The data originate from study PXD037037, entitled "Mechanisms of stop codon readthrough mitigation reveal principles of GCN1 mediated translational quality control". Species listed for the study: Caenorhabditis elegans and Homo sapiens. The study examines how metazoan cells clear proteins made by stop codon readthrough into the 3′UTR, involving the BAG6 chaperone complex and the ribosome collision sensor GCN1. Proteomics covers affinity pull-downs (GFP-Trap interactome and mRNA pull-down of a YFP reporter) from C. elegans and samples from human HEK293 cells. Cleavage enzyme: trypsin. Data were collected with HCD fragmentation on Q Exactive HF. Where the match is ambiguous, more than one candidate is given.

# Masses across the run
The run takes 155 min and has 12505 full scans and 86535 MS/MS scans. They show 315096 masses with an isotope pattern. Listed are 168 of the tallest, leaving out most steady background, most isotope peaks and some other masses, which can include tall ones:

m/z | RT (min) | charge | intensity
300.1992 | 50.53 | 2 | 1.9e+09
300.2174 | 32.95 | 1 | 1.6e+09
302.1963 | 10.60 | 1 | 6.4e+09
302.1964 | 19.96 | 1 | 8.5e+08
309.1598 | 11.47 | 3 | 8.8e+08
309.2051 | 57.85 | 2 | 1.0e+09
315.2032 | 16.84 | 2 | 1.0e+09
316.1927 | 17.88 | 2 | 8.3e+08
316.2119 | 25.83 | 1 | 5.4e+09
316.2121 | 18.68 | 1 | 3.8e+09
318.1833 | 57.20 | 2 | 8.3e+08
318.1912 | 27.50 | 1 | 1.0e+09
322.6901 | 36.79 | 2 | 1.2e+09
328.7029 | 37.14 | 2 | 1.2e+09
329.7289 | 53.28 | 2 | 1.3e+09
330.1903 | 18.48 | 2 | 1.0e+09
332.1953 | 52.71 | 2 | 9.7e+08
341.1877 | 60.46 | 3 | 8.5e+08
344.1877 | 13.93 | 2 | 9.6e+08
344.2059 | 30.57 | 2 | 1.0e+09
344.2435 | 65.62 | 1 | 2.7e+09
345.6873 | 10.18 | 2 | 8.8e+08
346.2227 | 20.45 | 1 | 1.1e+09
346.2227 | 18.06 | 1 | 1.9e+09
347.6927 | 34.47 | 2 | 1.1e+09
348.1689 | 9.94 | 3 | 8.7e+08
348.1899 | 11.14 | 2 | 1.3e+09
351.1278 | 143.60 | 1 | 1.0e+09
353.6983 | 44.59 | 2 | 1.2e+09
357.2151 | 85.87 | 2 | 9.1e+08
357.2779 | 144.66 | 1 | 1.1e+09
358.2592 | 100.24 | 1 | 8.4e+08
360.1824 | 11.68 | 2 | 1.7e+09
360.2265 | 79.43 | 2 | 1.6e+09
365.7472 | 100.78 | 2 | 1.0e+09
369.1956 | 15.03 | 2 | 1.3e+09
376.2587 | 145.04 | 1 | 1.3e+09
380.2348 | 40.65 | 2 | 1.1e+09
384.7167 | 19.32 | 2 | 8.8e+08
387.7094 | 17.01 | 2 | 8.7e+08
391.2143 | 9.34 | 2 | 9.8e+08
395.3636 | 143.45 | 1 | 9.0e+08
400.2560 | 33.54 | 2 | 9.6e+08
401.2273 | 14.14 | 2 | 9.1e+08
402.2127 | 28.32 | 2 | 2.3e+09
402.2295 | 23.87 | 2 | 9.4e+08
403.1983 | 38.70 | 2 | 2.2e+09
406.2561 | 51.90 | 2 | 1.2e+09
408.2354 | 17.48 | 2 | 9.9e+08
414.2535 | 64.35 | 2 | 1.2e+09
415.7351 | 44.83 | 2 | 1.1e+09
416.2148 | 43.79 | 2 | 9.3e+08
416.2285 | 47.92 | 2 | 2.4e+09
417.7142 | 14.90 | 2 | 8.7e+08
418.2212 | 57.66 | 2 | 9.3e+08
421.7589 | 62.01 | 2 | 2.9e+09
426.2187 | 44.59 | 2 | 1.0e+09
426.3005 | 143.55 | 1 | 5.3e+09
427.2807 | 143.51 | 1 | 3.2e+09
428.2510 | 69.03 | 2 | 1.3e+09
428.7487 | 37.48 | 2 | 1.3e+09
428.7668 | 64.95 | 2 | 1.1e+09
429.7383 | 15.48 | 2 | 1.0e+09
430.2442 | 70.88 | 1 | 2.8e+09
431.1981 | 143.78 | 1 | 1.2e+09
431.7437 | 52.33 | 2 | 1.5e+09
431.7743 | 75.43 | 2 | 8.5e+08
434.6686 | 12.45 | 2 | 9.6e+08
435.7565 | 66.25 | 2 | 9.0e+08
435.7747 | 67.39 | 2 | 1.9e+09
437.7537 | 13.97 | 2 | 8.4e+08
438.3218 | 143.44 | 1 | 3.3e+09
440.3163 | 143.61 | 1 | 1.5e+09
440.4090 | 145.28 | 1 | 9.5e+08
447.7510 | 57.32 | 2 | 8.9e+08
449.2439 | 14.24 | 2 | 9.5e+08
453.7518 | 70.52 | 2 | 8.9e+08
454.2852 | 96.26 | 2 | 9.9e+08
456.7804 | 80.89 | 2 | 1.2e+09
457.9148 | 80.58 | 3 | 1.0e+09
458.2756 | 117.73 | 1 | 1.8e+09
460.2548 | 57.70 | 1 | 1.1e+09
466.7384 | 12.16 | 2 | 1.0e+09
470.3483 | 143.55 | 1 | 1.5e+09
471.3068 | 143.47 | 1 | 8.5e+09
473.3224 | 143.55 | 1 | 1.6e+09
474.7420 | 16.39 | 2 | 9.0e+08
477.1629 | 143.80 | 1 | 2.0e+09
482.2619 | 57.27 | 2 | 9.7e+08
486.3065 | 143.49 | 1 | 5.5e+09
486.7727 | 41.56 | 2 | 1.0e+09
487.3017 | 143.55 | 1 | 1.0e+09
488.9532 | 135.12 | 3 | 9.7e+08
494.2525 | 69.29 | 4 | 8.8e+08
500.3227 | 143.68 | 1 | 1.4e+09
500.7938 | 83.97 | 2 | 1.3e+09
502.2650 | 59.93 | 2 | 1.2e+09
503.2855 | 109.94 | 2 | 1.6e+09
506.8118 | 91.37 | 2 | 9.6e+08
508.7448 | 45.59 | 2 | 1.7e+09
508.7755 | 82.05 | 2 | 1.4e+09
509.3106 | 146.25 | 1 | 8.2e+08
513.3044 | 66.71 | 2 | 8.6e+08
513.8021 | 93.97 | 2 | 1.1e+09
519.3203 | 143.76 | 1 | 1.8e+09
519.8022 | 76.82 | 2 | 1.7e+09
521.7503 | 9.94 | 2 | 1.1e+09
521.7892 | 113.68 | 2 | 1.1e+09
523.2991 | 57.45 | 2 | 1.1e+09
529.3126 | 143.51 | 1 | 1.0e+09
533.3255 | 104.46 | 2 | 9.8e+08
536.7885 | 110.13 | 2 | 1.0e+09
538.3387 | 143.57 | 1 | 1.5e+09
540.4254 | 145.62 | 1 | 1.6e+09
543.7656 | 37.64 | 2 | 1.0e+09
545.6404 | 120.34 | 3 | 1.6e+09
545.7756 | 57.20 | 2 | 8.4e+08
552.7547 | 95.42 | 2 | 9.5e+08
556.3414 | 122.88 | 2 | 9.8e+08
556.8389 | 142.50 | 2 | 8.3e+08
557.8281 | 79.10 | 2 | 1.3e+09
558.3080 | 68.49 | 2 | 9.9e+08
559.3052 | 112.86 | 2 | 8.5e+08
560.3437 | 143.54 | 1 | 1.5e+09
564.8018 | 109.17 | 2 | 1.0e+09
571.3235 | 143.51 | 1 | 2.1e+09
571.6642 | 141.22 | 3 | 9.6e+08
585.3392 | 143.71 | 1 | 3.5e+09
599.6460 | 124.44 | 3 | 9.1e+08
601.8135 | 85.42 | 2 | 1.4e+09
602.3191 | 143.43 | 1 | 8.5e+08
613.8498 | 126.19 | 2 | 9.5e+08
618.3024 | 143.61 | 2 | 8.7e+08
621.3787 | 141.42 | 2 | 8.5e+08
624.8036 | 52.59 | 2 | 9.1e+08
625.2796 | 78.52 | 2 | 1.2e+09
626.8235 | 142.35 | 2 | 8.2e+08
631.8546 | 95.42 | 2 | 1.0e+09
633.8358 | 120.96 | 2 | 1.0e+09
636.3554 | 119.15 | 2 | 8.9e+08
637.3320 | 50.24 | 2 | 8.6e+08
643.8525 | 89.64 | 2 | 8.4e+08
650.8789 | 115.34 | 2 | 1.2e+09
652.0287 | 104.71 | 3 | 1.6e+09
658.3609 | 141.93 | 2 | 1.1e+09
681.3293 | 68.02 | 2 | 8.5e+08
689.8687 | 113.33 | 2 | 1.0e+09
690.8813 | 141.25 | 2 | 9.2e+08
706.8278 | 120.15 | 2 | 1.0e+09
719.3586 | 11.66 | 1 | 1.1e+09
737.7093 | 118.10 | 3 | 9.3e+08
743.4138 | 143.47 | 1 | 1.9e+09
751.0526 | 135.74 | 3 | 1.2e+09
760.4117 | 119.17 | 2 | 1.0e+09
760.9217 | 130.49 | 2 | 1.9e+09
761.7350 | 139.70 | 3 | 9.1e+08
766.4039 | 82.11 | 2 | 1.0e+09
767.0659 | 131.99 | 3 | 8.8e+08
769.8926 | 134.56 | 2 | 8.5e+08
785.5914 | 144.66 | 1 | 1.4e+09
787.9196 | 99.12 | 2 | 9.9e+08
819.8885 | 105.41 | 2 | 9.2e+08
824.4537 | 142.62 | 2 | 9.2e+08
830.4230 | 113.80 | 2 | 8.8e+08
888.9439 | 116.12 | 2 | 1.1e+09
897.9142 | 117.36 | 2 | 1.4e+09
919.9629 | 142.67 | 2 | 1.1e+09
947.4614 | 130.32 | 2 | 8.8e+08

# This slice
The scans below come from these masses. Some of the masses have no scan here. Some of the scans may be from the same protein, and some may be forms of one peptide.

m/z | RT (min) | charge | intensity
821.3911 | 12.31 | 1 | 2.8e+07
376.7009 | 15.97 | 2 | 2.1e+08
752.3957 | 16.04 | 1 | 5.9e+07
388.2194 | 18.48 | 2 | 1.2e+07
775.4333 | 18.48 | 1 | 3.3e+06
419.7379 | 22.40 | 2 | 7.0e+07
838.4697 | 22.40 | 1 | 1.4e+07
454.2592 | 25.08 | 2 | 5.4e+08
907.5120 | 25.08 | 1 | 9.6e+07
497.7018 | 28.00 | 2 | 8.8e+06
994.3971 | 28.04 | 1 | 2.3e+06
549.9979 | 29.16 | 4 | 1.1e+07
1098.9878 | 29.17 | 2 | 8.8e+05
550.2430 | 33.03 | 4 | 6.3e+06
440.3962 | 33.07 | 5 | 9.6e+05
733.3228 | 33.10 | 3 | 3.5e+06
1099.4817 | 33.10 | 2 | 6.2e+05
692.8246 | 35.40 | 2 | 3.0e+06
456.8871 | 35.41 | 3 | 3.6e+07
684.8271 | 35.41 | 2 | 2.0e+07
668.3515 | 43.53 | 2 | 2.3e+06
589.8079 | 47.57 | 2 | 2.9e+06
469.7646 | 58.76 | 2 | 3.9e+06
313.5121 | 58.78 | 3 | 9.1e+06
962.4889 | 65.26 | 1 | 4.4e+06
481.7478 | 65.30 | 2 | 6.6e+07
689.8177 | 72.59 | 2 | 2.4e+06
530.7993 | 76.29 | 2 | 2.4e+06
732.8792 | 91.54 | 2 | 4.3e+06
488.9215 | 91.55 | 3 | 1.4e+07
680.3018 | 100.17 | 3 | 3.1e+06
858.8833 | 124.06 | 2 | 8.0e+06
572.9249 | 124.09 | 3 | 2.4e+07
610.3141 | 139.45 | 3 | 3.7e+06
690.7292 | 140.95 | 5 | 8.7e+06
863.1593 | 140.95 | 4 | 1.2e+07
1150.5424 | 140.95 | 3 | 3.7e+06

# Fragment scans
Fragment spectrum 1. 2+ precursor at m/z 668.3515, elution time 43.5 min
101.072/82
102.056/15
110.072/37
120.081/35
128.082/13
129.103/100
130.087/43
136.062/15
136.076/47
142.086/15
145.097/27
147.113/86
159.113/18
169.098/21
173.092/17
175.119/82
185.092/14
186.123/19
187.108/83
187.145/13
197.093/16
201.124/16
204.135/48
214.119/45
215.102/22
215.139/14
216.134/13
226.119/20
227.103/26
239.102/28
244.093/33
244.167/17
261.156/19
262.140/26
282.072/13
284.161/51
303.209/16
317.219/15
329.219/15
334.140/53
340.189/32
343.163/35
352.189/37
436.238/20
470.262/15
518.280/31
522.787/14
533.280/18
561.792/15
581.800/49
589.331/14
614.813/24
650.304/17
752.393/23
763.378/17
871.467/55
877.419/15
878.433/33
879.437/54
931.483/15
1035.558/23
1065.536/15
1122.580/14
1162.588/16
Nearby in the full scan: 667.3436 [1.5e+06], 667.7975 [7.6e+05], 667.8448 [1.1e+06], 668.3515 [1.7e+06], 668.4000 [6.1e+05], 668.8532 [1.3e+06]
Ions assigned: y1-H2O 129.103, y1-NH3 130.087, immonium Y 136.076, y1 147.113, a2 186.123, b2-NH3 197.093, b2 214.119, y2 261.156, y9^2 518.280, y10^2 561.792, y6 589.331, y7 752.393, y10 1122.580
Leading candidate: VNSPK(+58.01)YSGLANK [75%] or none of these [25%]
Protein: Large ribosomal subunit protein eL28 (rpl-28, Q21930), if the peptide is right

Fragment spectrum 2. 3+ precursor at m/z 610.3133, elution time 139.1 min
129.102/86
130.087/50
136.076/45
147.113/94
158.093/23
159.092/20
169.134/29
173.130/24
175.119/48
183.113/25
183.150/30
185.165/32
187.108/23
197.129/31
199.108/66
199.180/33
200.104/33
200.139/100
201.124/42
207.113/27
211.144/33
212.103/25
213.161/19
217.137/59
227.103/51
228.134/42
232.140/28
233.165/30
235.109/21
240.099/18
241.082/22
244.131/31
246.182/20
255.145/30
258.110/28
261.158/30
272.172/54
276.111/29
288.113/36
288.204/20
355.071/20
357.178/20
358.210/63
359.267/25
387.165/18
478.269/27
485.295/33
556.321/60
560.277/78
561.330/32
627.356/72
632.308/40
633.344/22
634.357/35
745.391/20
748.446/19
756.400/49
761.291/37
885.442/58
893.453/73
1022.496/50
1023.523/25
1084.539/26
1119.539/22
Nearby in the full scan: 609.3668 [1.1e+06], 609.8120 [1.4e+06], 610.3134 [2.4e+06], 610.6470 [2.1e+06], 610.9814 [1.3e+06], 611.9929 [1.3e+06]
Ions assigned: y1-NH3 158.093, y1 175.119, a2 200.139, b2 228.134, y2-NH3 255.145, y2 272.172, b3 357.178, y5 556.321, y6 627.356, b5 632.308, b6 745.391, y7 756.400, y8 885.442, y10 1084.539
Leading candidate: NIEQFIAQEEAANVPR [99%]
Protein: Paired amphipathic helix protein sin-3 (sin-3, A5JYW9)

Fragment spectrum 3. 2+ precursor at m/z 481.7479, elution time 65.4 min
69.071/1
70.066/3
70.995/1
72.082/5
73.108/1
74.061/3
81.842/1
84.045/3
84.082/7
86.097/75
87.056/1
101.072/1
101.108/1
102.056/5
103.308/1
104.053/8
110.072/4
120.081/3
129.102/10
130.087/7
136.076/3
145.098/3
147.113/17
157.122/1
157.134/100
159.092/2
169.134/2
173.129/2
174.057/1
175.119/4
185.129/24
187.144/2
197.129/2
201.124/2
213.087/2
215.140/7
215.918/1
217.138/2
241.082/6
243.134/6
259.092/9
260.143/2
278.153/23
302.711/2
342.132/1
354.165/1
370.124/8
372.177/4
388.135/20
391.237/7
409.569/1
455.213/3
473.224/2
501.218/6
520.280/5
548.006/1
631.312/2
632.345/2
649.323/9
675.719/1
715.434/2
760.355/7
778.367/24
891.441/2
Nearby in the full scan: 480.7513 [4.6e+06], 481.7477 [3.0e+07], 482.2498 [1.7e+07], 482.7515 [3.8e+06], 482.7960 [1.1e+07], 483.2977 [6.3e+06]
Ions assigned: immonium E-H2O 84.045, immonium K-NH3 84.082, immonium L/I 86.097, immonium K 101.108, immonium E 102.056, immonium M 104.053, y1-H2O 129.102, y1-NH3 130.087, y1 147.113, a2 157.134, b2 185.129, int. LE-CO 215.140, int. EE-H2O 241.082, int. LE 243.134, int. EE 259.092, y2-H2O 260.143, y2 278.153, int. LEE-H2O 354.165, int. EEE-H2O 370.124, int. LEE 372.177, int. EEE 388.135, y3 391.237, int. LEEE 501.218, y4 520.280, y5-H2O 631.312, y5 649.323, y6-H2O 760.355, y6 778.367, y7 891.441
Leading candidate: ALEEEIMK [99%]
Protein: NADH dehydrogenase [ubiquinone] 1 alpha subcomplex subunit 13 (ndua-13, O44955)

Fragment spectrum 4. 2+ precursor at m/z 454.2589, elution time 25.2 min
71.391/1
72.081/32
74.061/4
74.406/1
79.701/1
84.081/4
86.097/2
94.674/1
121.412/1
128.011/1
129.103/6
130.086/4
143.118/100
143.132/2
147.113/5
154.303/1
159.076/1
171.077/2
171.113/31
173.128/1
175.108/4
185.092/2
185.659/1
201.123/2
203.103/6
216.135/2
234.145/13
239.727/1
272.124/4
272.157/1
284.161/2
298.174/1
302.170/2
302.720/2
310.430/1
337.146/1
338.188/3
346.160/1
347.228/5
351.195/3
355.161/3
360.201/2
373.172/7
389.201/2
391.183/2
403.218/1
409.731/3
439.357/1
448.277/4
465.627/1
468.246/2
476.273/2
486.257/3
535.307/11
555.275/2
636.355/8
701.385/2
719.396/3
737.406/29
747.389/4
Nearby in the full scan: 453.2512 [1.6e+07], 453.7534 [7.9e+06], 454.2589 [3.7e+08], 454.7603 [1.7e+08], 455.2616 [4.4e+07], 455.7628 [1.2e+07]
Ions assigned: immonium V 72.081, immonium T 74.061, immonium K-NH3 84.081, immonium L/I 86.097, y1-H2O 129.103, y1-NH3 130.086, a2 143.118, y1 147.113, b2 171.113, int. VT-CO 173.128, int. TT-CO 175.108, int. TT-H2O 185.092, int. VT 201.123, int. TT 203.103, y2-H2O 216.135, y2 234.145, b3 272.157, int. VTT-H2O 284.161, int. VTT 302.170, y3 347.228, y7-H2O^2 360.201, int. VTTS 389.201, int. TTST 391.183, int. TSTL 403.218, y8-H2O^2 409.731, y4 448.277, y5 535.307, y6 636.355, y7-H2O 719.396, y7 737.406
Leading candidate: AVTTSTLSK [99%]
Protein: Large ribosomal subunit protein eL28 (rpl-28, Q21930)

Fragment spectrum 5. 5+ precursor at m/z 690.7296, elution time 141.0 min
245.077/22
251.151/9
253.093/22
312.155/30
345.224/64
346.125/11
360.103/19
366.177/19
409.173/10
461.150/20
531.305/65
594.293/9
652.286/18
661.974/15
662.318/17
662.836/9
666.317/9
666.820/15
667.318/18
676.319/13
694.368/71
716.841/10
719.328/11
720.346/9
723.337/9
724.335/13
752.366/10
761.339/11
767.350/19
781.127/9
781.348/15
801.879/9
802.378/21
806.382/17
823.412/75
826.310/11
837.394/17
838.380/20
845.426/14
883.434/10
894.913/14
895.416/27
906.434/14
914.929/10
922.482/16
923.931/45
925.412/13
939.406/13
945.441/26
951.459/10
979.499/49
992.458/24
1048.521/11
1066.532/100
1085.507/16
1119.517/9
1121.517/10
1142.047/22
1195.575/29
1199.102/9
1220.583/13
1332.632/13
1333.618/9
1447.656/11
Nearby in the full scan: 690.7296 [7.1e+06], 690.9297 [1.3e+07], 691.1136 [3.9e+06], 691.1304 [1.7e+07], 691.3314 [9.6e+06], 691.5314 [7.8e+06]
Ions assigned: int. DE 245.077, int. HI 251.151, int. DH 253.093, b3-H2O 312.155, y3 345.224, int. TDE 346.125, int. DED 360.103, int. IDH 366.177, int. TDED 461.150, y4 531.305, y17^3 661.974, y11^2 666.820, y11^2 isotope 667.318, y5 694.368, y12^2 724.335, b14^2 802.378, y6-NH3 806.382, y6 823.412, y23^3 883.434, y15^2 895.416, b16-H2O^2 914.929, y7 922.482, b16^2 923.931, y8 979.499, y17^2 992.458, y9-H2O 1048.521, y9 1066.532, y19^2 1085.507, y20^2 1142.047, y10 1195.575, y11 1332.632, y12 1447.656
Leading candidate: EVTDEDIDHIISVHGWGVDHESGVEYWIGR [99%]
Protein: Cathepsin Z-1 (cpz-1, G5EGP8)

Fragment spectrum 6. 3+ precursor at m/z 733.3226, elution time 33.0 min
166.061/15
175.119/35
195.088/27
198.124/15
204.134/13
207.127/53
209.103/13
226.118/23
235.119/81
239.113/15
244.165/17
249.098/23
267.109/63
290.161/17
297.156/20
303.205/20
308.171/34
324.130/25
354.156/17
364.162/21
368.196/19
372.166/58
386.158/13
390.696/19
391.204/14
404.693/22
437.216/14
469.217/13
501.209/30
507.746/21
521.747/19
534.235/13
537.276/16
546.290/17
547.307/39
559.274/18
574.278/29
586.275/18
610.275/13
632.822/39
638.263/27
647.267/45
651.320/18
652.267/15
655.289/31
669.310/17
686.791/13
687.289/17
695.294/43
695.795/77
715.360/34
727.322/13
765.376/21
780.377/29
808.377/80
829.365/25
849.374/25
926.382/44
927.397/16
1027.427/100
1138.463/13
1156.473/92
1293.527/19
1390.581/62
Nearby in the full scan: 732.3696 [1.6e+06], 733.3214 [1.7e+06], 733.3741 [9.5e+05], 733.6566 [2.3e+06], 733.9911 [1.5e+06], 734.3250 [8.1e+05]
Ions assigned: y1 175.119, int. HG 195.088, int. AH 209.103, int. PH 235.119, int. HE-CO 239.113, int. HE-H2O 249.098, int. HE 267.109, int. HGI 308.171, int. EHG 324.130, b3-H2O 354.156, int. PHE 364.162, b3 372.166, b7^2 404.693, int. EHGI 437.216, b4 501.209, b9^2 521.747, y4 537.276, b10^2 586.275, a5 610.275, b5 638.263, y10^2 647.267, y5 651.320, y16^3 655.289, y11-H2O^2 686.791, y11-NH3^2 687.289, b6 695.294, y11^2 695.795, precursor-H2O^3 727.322, a7 780.377, b7 808.377, y14^2 849.374, y7 926.382, y8 1027.427, y9-H2O 1138.463, y9 1156.473, y10 1293.527, y11 1390.581
Leading candidate: YAHEHGIPHETC(+57.02)N(+0.98)NYQAR [90%] or YAHEHGIPHETC(+57.02)NN(+0.98)YQAR [5%]
Protein: Cathepsin Z-1 (cpz-1, G5EGP8)

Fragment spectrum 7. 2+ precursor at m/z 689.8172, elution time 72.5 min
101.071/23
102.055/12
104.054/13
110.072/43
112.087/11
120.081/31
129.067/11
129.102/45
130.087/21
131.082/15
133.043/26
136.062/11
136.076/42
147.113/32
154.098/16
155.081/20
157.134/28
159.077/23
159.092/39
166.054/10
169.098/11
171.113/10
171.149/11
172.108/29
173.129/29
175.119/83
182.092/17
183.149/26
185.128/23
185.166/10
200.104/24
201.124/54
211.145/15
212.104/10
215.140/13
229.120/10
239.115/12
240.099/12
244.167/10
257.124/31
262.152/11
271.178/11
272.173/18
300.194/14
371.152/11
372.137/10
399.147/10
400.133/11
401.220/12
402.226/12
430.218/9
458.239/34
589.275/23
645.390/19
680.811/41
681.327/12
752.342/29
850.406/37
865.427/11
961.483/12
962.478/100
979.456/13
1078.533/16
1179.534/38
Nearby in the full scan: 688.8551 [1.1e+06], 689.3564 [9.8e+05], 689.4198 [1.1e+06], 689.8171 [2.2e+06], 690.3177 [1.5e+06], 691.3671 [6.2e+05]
Ions assigned: a1 101.071, immonium E 102.055, immonium M 104.054, immonium R-NH3 112.087, int. AG 129.067, immonium C(cam) 133.043, immonium Y 136.076, int. GP 155.081, a2 172.108, y1 175.119, b2-H2O 182.092, int. PL-CO 183.149, b2 200.104, int. PL 211.145, b3-H2O 239.115, b3-NH3 240.099, b3 257.124, b4-H2O 399.147, b4-NH3 400.133, y3 401.220, y4 458.239, y5 589.275, precursor-H2O^2 680.811, y6 752.342, y7 865.427, y8 962.478, y10 1179.534
Leading candidate: QAGC(+57.02)PLYMGPER [99%]
Protein: Dual specificity mitogen-activated protein kinase kinase mek-1 (mek-1, Q21307)

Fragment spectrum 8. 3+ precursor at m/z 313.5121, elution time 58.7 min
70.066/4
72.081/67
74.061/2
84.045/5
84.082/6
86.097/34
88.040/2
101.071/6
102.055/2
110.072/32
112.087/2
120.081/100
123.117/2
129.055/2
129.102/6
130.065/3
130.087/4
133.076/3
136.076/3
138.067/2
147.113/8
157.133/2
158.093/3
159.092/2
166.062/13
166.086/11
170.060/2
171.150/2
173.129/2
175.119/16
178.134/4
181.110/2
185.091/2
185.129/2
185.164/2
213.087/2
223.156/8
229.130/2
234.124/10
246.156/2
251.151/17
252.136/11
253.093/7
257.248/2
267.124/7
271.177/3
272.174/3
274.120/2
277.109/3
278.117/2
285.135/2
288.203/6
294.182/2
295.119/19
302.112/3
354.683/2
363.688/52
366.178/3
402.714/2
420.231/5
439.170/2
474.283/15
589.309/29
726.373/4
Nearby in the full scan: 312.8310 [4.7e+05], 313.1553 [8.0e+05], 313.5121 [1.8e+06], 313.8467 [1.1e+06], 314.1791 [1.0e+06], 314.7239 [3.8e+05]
Ions assigned: immonium V 72.081, immonium L/I 86.097, immonium D 88.040, immonium H 110.072, immonium R-NH3 112.087, y1-NH3 158.093, immonium W 159.092, y1 175.119, a2 185.164, int. LH-CO 223.156, y3-NH3^2 229.130, int. LH 251.151, int. HD 253.093, y2-NH3 271.177, int. DW-CO 274.120, y2 288.203, int. DW 302.112, y5-H2O^2 354.683, y5^2 363.688, int. LHD 366.178, y6^2 420.231, int. HDW 439.170, y3 474.283, y4 589.309, y5 726.373
Leading candidate: VLHDWIR [99%]
Protein: Ribosomal RNA processing protein 1 homolog (rrp-1, Q18674)

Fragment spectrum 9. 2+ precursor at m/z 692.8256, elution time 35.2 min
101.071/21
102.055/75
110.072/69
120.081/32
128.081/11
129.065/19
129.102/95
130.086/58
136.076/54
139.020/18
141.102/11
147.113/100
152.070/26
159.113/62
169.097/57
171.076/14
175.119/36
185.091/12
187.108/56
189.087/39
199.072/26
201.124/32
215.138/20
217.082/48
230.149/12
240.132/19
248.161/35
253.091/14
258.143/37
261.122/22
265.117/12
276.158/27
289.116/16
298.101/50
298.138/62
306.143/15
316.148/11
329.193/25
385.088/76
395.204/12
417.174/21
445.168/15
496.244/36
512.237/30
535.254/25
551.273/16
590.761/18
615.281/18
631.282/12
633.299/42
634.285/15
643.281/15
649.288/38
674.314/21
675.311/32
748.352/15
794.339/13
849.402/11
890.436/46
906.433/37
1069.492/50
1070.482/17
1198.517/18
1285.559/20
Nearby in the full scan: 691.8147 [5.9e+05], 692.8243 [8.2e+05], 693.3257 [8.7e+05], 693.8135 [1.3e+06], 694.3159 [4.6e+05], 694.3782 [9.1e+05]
Ions assigned: immonium E 102.055, immonium H 110.072, y1-H2O 129.102, y1-NH3 130.086, immonium Y 136.076, y1 147.113, a2 159.113, b2-H2O 169.097, b2 187.108, int. SE-CO 189.087, int. SE-H2O 199.072, int. TV 201.124, int. SE 217.082, y2-H2O 258.143, y2 276.158, b3-H2O 298.138, b3 316.148, y4 496.244, y9^2 535.254, y10-H2O^2 590.761, y5-H2O 631.282, y11-H2O^2 634.285, y11^2 643.281, y5 649.288, y6 748.352, y7 849.402, y8 906.433, y9 1069.492, y10 1198.517, y11 1285.559
Leading candidate: VSEYGTVH(+15.99)GYEK [70%] or none of these [30%]
Protein: Cathepsin Z-1 (cpz-1, G5EGP8), if the peptide is right

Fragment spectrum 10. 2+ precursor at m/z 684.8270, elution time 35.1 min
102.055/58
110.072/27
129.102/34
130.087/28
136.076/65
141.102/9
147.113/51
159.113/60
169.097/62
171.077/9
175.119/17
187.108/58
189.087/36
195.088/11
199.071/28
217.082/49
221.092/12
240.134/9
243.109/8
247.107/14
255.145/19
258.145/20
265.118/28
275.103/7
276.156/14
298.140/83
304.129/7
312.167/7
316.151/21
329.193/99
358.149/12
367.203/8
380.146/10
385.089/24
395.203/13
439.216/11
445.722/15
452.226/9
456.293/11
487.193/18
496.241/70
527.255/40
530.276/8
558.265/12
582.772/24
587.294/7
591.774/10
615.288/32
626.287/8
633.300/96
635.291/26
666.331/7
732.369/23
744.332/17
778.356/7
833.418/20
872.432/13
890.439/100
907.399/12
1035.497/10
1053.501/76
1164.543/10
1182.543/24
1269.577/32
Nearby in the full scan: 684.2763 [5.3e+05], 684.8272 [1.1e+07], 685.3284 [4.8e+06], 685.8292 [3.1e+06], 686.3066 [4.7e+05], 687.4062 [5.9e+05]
Ions assigned: immonium E 102.055, immonium H 110.072, y1-H2O 129.102, y1-NH3 130.087, immonium Y 136.076, y1 147.113, a2 159.113, b2-H2O 169.097, b2 187.108, int. SE-CO 189.087, int. HG 195.088, int. SE-H2O 199.071, int. SE 217.082, int. YG 221.092, y2-H2O 258.145, y2 276.156, b3-H2O 298.140, b3 316.151, int. HGY 358.149, int. SEY 380.146, int. GTVH 395.203, y3 439.216, y8^2 445.722, int. HGYE 487.193, y4 496.241, y9^2 527.255, y10-H2O^2 582.772, y10^2 591.774, y5-H2O 615.288, y11-H2O^2 626.287, y5 633.300, y11^2 635.291, y6 732.369, y7 833.418, y8-H2O 872.432, y8 890.439, y9-H2O 1035.497, y9 1053.501, y10-H2O 1164.543, y10 1182.543, y11 1269.577
Leading candidate: VSEYGTVHGYEK [99%]
Protein: Cathepsin Z-1 (cpz-1, G5EGP8)

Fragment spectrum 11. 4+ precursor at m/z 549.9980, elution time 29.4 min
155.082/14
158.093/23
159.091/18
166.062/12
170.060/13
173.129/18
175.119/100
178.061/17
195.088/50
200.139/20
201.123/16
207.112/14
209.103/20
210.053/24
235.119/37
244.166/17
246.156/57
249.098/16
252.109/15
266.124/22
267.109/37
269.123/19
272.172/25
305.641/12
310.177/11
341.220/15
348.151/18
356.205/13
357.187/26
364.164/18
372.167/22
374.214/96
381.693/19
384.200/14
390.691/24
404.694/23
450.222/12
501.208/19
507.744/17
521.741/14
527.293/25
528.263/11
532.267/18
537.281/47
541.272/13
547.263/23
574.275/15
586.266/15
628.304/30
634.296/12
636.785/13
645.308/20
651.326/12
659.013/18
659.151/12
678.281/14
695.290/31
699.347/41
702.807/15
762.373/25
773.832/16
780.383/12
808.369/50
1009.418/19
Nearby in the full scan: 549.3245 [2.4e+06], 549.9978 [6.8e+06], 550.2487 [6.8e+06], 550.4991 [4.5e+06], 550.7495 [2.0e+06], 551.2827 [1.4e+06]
Against scan 6, this peptide measures about 0.98 Da lighter. The peaks in common include that scan's b6, b7, b7^2, b9^2, b10^2, y1, y4 and y5.
Ions assigned: y1-NH3 158.093, y1 175.119, int. HG 195.088, a2 207.112, int. AH 209.103, int. PH 235.119, y2 246.156, int. HE-H2O 249.098, int. HE 267.109, b6^2 348.151, y3-H2O 356.205, y3-NH3 357.187, int. PHE 364.164, b3 372.167, y3 374.214, b7^2 404.694, b4 501.208, b9^2 521.741, y4 537.281, b10^2 586.266, y5-NH3 634.296, b11^2 636.785, y5 651.326, b6 695.290, b13^2 773.832, a7 780.383, b7 808.369, y8-NH3 1009.418
Leading candidate: YAHEHGIPHETC(+57.02)NNYQAR [99%]
Protein: Cathepsin Z-1 (cpz-1, G5EGP8)

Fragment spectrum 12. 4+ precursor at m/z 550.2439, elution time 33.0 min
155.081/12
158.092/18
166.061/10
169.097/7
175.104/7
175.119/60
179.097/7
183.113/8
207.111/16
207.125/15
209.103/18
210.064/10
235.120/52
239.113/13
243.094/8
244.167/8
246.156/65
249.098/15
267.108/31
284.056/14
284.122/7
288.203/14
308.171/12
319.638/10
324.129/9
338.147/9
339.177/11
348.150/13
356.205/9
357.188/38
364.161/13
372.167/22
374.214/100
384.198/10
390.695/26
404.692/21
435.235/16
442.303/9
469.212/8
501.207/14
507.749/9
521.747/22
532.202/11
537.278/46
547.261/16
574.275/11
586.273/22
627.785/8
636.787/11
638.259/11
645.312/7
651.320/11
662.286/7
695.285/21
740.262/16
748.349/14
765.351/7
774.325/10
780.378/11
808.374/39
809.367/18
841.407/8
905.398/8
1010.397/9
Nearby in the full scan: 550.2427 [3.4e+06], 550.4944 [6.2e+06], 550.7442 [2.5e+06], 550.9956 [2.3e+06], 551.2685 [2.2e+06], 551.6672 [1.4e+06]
The same neutral mass as scan 6, in a different charge state and at about the same time. Shared peaks include that scan's b6, b7, b7^2, b9^2, b10^2, y1, y4 and y5.
Ions assigned: y1-NH3 158.092, y1 175.119, y3-NH3^2 179.097, a2 207.111, int. PH-CO 207.125, int. AH 209.103, int. PH 235.120, int. HE-CO 239.113, y2 246.156, int. HE-H2O 249.098, int. HE 267.108, int. HGI 308.171, b5^2 319.638, int. EHG 324.129, int. AHE 338.147, b6^2 348.150, y3-H2O 356.205, y3-NH3 357.188, int. PHE 364.161, b3 372.167, y3 374.214, b7^2 404.692, b4 501.207, b9^2 521.747, y4 537.278, b10^2 586.273, b11-H2O^2 627.785, b11^2 636.787, b5 638.259, y5 651.320, b6 695.285, int. PHETC(+57.02)N(+0.98) 740.262, b13^2 774.325, a7 780.378, b7 808.374, y8-NH3 1010.397
Leading candidate: YAHEHGIPHETC(+57.02)N(+0.98)NYQAR [85%] or YAHEHGIPHETC(+57.02)NN(+0.98)YQAR [5%]
Protein: Cathepsin Z-1 (cpz-1, G5EGP8)

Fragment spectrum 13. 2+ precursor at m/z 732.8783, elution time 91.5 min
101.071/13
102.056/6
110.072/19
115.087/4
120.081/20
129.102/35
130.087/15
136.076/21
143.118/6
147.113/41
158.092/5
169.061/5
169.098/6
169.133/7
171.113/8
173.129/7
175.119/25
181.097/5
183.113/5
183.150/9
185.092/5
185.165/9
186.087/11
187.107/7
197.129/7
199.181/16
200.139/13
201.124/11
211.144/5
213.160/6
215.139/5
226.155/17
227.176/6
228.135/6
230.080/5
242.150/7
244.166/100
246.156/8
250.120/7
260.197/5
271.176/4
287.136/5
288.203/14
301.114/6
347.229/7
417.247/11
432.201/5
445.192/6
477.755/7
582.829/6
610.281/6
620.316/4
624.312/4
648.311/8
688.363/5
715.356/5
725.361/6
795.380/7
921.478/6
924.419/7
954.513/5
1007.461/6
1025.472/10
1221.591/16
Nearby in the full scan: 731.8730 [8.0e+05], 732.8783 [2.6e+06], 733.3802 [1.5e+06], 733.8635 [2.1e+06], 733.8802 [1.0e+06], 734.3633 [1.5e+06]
Ions assigned: immonium Q 101.071, immonium E 102.056, immonium H 110.072, immonium F 120.081, y1-H2O 129.102, y1-NH3 130.087, y1 147.113, a2 158.092, b2-NH3 169.061, int. PV-CO 169.133, int. PL-CO 183.150, b2 186.087, int. PV 197.129, int. PL 211.144, y2-H2O 226.155, y2 244.166, b3 301.114, y8^2 477.755, y10^2 582.829, a6 620.316, int. PLHFE 624.312, b6 648.311, int. PLHFET 725.361, b7 795.380, b8 924.419, y8 954.513, b9-H2O 1007.461, b9 1025.472, b11 1221.591
Leading candidate: GQDPLHFETPVPK [99%]
Protein: Ribosomal RNA processing protein 1 homolog (rrp-1, Q18674)

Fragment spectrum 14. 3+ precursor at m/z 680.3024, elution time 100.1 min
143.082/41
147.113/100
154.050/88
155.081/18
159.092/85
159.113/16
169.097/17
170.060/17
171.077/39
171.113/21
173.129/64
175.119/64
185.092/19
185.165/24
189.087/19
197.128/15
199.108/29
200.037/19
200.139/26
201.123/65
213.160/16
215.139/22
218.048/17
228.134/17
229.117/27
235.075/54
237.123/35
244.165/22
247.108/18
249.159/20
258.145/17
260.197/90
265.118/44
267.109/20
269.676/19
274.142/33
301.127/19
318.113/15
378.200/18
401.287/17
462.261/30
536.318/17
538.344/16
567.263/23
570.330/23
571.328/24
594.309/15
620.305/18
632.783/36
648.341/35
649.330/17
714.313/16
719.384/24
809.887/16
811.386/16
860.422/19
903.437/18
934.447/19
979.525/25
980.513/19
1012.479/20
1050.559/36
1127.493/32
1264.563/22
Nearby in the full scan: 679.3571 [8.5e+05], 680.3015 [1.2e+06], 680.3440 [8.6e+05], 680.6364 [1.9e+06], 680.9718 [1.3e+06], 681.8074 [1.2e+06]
Ions assigned: y1 147.113, immonium W 159.092, b2-CH4SO 171.077, b2 235.075, y2 260.197, b3-H2O 318.113, int. TYL 378.200, y4 462.261, y10^2 632.783, y5 648.341, y11^2 714.313, y6 811.386, y8 1012.479, y9 1127.493, y10 1264.563
Leading candidate: SM(+15.99)TYLYHDSNYWSDIK [99%]
Protein: Peroxisomal membrane protein 4 (pxmp-4, P91262)

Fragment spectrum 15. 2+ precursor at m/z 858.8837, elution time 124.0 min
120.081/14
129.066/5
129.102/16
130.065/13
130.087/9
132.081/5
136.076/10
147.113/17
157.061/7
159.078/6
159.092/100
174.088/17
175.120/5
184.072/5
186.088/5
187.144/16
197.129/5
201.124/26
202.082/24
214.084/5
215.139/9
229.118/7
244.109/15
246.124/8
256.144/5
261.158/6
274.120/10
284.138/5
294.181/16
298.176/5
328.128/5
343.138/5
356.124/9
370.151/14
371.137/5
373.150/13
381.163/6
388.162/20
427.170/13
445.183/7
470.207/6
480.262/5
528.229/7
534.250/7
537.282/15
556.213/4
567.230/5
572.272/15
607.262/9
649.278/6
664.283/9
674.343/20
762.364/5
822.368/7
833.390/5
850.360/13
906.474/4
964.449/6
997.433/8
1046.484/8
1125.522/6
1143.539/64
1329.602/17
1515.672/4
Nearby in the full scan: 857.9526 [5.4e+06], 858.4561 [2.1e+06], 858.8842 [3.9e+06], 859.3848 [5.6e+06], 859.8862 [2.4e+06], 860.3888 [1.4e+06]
Ions assigned: immonium F 120.081, y1-H2O 129.102, y1-NH3 130.087, y1 147.113, immonium W 159.092, a2 174.088, b2-H2O 184.072, b2 202.082, int. WG 244.109, int. SW-CO 246.124, int. PW-CO 256.144, int. SW 274.120, int. PW 284.138, y2 294.181, b3-H2O 370.151, b3-NH3 371.137, int. WGE 373.150, b3 388.162, b4-H2O 427.170, b4 445.183, int. WGEP 470.207, y3 480.262, y4 537.282, b5-H2O 556.213, y9^2 572.272, int. PWGEH 607.262, int. PWGEHG 664.283, y5 674.343, y8 1046.484, y9-H2O 1125.522, y9 1143.539, y11 1329.602, y12 1515.672
Leading candidate: NSWGEPWGEHGWFK [99%]
Protein: Cathepsin Z-1 (cpz-1, G5EGP8)

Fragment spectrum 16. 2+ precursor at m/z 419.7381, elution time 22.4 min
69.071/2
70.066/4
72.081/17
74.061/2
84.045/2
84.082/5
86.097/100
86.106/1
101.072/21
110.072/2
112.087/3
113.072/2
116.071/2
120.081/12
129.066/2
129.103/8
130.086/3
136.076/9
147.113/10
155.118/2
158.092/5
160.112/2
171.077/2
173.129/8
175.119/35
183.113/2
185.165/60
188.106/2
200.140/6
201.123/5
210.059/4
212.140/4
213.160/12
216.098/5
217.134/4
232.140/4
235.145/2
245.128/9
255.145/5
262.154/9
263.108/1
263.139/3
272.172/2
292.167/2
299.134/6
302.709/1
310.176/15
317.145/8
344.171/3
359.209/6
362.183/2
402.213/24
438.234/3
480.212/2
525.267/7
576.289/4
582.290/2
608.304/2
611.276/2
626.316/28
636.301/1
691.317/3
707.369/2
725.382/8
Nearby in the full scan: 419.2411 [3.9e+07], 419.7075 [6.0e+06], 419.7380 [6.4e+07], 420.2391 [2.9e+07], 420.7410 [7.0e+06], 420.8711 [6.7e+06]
Ions assigned: immonium V 72.081, immonium T 74.061, immonium Q-NH3 84.045, immonium K-NH3 84.082, immonium L/I 86.097, immonium Q 101.072, y1-H2O 129.103, y1-NH3 130.086, immonium Y 136.076, y1 147.113, int. VT-CO 173.129, int. VT-H2O 183.113, a2 185.165, int. VT 201.123, b2 213.160, int. SQ 216.098, y4^2 263.139, y2-H2O 292.167, int. TSQ-H2O 299.134, y2 310.176, int. TSQ 317.145, y3 438.234, int. TSQY 480.212, y4 525.267, y5-H2O 608.304, y5 626.316, y6-H2O 707.369, y6 725.382
Leading candidate: IVTSQYK [99%]
Protein: Cathepsin Z-1 (cpz-1, G5EGP8)

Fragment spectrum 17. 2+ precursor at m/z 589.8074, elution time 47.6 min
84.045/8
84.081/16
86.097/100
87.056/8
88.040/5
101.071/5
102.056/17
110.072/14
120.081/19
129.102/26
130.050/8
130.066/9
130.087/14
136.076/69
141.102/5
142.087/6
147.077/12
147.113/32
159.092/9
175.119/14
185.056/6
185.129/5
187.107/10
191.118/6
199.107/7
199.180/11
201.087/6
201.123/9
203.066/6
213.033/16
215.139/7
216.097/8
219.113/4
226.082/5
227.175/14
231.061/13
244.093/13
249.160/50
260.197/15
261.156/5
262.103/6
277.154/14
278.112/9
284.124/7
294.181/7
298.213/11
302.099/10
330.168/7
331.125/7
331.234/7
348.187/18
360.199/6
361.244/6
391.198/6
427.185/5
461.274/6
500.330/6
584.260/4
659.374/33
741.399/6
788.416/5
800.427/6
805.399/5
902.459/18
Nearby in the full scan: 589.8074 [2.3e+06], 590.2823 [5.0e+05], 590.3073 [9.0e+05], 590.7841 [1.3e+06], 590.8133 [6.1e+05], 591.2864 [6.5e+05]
Ions assigned: immonium E-H2O 84.045, immonium K-NH3 84.081, immonium L/I 86.097, immonium N 87.056, immonium E 102.056, y1-H2O 129.102, y1-NH3 130.087, immonium Y 136.076, y1 147.113, int. PT 199.107, int. IS 201.123, int. TI 215.139, int. NE-CO 216.097, int. NE-H2O 226.082, int. NE 244.093, a2 249.160, y2 261.156, b2 277.154, int. YN 278.112, y3 348.187, b3 391.198, y4 461.274, y6 659.374, y7 788.416, y8 902.459
Leading candidate: IYNEPTISNK [99%]
Protein: Mitochondrial fission process protein 1 (mtp-18, Q8T3C8)

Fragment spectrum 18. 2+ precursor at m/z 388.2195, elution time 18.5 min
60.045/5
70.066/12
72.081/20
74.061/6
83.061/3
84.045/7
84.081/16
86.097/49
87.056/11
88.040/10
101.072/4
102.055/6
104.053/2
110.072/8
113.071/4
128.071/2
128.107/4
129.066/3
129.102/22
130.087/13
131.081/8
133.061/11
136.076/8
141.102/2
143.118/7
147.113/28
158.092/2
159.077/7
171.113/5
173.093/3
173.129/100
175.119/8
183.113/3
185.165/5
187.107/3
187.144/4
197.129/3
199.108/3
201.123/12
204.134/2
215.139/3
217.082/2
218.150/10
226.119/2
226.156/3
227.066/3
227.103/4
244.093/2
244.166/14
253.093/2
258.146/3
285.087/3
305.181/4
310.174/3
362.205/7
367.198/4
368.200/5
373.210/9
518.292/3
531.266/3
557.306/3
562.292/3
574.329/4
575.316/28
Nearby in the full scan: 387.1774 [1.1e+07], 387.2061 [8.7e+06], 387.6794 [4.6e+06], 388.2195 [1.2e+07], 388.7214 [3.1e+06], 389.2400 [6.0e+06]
Ions assigned: a1 60.045, immonium V 72.081, immonium K-NH3 84.081, immonium L/I 86.097, y1-H2O 129.102, y1-NH3 130.087, int. SA-CO 131.081, int. IG-CO 143.118, y1 147.113, int. SA 159.077, int. IG 171.113, y4-NH3^2 173.093, a2 173.129, b2-H2O 183.113, b2 201.123, y2 218.150, b3 258.146, y3 305.181, y4 362.205, y6 518.292, y7-H2O 557.306, y7 575.316
Leading candidate: SIGGVGSAK [99%]
Protein: L-dopachrome isomerase (mif-1, Q9U228)

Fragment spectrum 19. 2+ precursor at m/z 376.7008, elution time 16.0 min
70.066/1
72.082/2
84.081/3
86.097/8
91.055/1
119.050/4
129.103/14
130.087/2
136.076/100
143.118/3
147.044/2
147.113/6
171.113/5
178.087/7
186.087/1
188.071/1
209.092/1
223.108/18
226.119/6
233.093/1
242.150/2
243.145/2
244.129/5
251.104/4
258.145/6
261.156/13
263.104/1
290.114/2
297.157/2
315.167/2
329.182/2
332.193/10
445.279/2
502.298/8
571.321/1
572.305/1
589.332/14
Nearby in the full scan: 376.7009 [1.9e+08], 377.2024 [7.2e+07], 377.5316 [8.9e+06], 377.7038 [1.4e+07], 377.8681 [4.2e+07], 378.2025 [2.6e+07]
Ions assigned: immonium K-NH3 84.081, immonium L/I 86.097, y1-H2O 129.103, y1-NH3 130.087, immonium Y 136.076, int. GL-CO 143.118, y1 147.113, int. GL 171.113, int. AN 186.087, a2 223.108, b2-H2O 233.093, int. GLA 242.150, y2-H2O 243.145, y2-NH3 244.129, b2 251.104, int. SGL 258.145, y2 261.156, b3-H2O 290.114, y3-NH3 315.167, int. SGLA 329.182, y3 332.193, y4 445.279, y5 502.298, y6-H2O 571.321, y6-NH3 572.305, y6 589.332
Leading candidate: YSGLANK [99%]
Protein: Large ribosomal subunit protein eL28 (rpl-28, Q21930)

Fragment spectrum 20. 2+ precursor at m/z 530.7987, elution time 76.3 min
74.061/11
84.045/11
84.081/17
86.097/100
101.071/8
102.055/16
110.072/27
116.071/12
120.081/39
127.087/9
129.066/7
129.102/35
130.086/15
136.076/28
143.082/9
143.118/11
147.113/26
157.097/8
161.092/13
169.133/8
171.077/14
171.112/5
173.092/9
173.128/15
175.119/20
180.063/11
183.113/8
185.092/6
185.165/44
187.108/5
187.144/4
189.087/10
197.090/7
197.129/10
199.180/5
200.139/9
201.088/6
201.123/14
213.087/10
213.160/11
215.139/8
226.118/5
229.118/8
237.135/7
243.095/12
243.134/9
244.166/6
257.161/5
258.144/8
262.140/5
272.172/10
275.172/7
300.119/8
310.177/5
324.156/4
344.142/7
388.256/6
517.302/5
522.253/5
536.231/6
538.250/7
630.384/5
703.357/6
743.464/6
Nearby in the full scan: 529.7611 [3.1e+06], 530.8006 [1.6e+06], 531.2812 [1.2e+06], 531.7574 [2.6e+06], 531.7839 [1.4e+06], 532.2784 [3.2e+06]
Ions assigned: immonium T 74.061, immonium E-H2O 84.045, immonium K-NH3 84.081, immonium L/I 86.097, immonium Q 101.071, immonium E 102.055, y1-H2O 129.102, y1-NH3 130.086, y1 147.113, a2 161.092, b2-H2O 171.077, b2 189.087, y2-H2O 257.161, y2-NH3 258.144, y2 275.172, b3-H2O 300.119, y3 388.256, y4 517.302, y5 630.384, y6 743.464
Leading candidate: STELLEIQK [99%]
Protein: Major facilitator superfamily (MFS) profile domain-containing protein (CELE_M162.5, Q9U3A4)

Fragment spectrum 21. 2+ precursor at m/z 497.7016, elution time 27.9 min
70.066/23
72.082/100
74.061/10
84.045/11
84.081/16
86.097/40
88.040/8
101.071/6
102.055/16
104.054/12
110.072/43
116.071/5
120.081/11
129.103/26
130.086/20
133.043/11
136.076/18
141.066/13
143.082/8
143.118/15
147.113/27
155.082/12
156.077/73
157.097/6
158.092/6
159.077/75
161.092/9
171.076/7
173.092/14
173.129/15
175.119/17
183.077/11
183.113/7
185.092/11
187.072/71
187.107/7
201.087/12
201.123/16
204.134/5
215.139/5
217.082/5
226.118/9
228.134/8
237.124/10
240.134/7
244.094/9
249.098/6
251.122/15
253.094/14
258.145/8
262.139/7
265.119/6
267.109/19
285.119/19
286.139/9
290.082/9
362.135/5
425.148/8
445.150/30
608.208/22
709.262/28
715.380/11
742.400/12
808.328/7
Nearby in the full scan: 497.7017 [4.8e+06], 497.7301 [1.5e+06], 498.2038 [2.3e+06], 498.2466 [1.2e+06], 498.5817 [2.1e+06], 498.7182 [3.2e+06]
Ions assigned: immonium V 72.082, immonium T 74.061, immonium E-H2O 84.045, a1 88.040, immonium E 102.055, immonium H 110.072, immonium C(cam) 133.043, immonium Y 136.076, y1 156.077, a2 159.077, int. VT-CO 173.129, int. VT-H2O 183.113, b2 187.072, int. VT 201.123, int. TY-CO 237.124, a3 258.145, int. TY 265.119, y2-H2O 267.109, y2 285.119, b3 286.139, int. C(+57.02)E 290.082, int. TYC(+57.02) 425.148, y3 445.150, y4 608.208, y5 709.262, y6 808.328
Leading candidate: DAVTYC(+57.02)EH [99%]
Protein: Histone H4 (his-1, P62784)

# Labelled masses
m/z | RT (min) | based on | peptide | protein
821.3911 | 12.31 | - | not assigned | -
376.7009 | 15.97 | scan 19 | YSGLANK | rpl-28
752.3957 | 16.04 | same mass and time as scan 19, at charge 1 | YSGLANK | rpl-28
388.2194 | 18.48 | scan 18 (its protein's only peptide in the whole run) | SIGGVGSAK | mif-1 (rests on one peptide)
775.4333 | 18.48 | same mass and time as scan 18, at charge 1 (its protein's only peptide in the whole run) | SIGGVGSAK | mif-1 (rests on one peptide)
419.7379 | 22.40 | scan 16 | IVTSQYK | cpz-1
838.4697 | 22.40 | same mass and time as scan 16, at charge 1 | IVTSQYK | cpz-1
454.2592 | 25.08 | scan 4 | AVTTSTLSK | rpl-28
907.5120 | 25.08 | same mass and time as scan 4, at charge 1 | AVTTSTLSK | rpl-28
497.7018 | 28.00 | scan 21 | DAVTYC(+57.02)EH | his-1
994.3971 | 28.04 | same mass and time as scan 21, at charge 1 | DAVTYC(+57.02)EH | his-1
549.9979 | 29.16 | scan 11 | YAHEHGIPHETC(+57.02)NNYQAR | cpz-1
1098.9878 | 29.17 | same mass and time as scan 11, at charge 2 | YAHEHGIPHETC(+57.02)NNYQAR | cpz-1
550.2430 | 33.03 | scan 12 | YAHEHGIPHETC(+57.02)N(+0.98)NYQAR (site uncertain) | cpz-1
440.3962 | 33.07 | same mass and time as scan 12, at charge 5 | YAHEHGIPHETC(+57.02)N(+0.98)NYQAR (site uncertain) | cpz-1
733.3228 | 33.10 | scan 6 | YAHEHGIPHETC(+57.02)N(+0.98)NYQAR (site uncertain) | cpz-1
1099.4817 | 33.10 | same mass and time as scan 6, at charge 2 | YAHEHGIPHETC(+57.02)N(+0.98)NYQAR (site uncertain) | cpz-1
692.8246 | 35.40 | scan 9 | VSEYGTVH(+15.99)GYEK (uncertain) | cpz-1, if the peptide is right
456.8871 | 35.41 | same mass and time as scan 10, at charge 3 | VSEYGTVHGYEK | cpz-1
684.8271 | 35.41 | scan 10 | VSEYGTVHGYEK | cpz-1
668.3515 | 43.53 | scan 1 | VNSPK(+58.01)YSGLANK (uncertain) | rpl-28, if the peptide is right
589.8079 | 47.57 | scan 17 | IYNEPTISNK | mtp-18
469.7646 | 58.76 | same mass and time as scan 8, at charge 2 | VLHDWIR | rrp-1
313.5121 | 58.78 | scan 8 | VLHDWIR | rrp-1
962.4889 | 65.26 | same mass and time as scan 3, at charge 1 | ALEEEIMK | ndua-13
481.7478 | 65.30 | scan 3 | ALEEEIMK | ndua-13
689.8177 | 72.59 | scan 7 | QAGC(+57.02)PLYMGPER | mek-1
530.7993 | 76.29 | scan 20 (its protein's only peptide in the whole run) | STELLEIQK | Major facilitator superfamily (MFS) profile domain-containing protein (Q9U3A4) (rests on one peptide)
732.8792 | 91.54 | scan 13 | GQDPLHFETPVPK | rrp-1
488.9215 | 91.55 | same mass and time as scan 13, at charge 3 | GQDPLHFETPVPK | rrp-1
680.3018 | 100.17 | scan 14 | SM(+15.99)TYLYHDSNYWSDIK | pxmp-4
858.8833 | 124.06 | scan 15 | NSWGEPWGEHGWFK | cpz-1
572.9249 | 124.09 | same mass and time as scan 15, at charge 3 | NSWGEPWGEHGWFK | cpz-1
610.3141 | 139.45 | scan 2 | NIEQFIAQEEAANVPR | sin-3
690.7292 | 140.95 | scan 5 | EVTDEDIDHIISVHGWGVDHESGVEYWIGR | cpz-1
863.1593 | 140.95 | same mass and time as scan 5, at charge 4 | EVTDEDIDHIISVHGWGVDHESGVEYWIGR | cpz-1
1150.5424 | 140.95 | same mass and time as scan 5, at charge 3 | EVTDEDIDHIISVHGWGVDHESGVEYWIGR | cpz-1

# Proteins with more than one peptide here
- Scans 4 and 19: 2 peptides of Large ribosomal subunit protein eL28 (rpl-28, Q21930). These scans cover residues 42-48 and 74-82 of its 126 residues. Scan 1 may belong here too.
- Scans 5, 6, 10, 11, 12, 15 and 16: 5 peptides of Cathepsin Z-1 (cpz-1, G5EGP8). These scans cover residues 147-164, 193-204 and 235-285 of its 306 residues. Scan 9 may belong here too.
- Scans 8 and 13: 2 peptides of Ribosomal RNA processing protein 1 homolog (rrp-1, Q18674). These scans cover residues 30-36 and 280-292 of its 397 residues.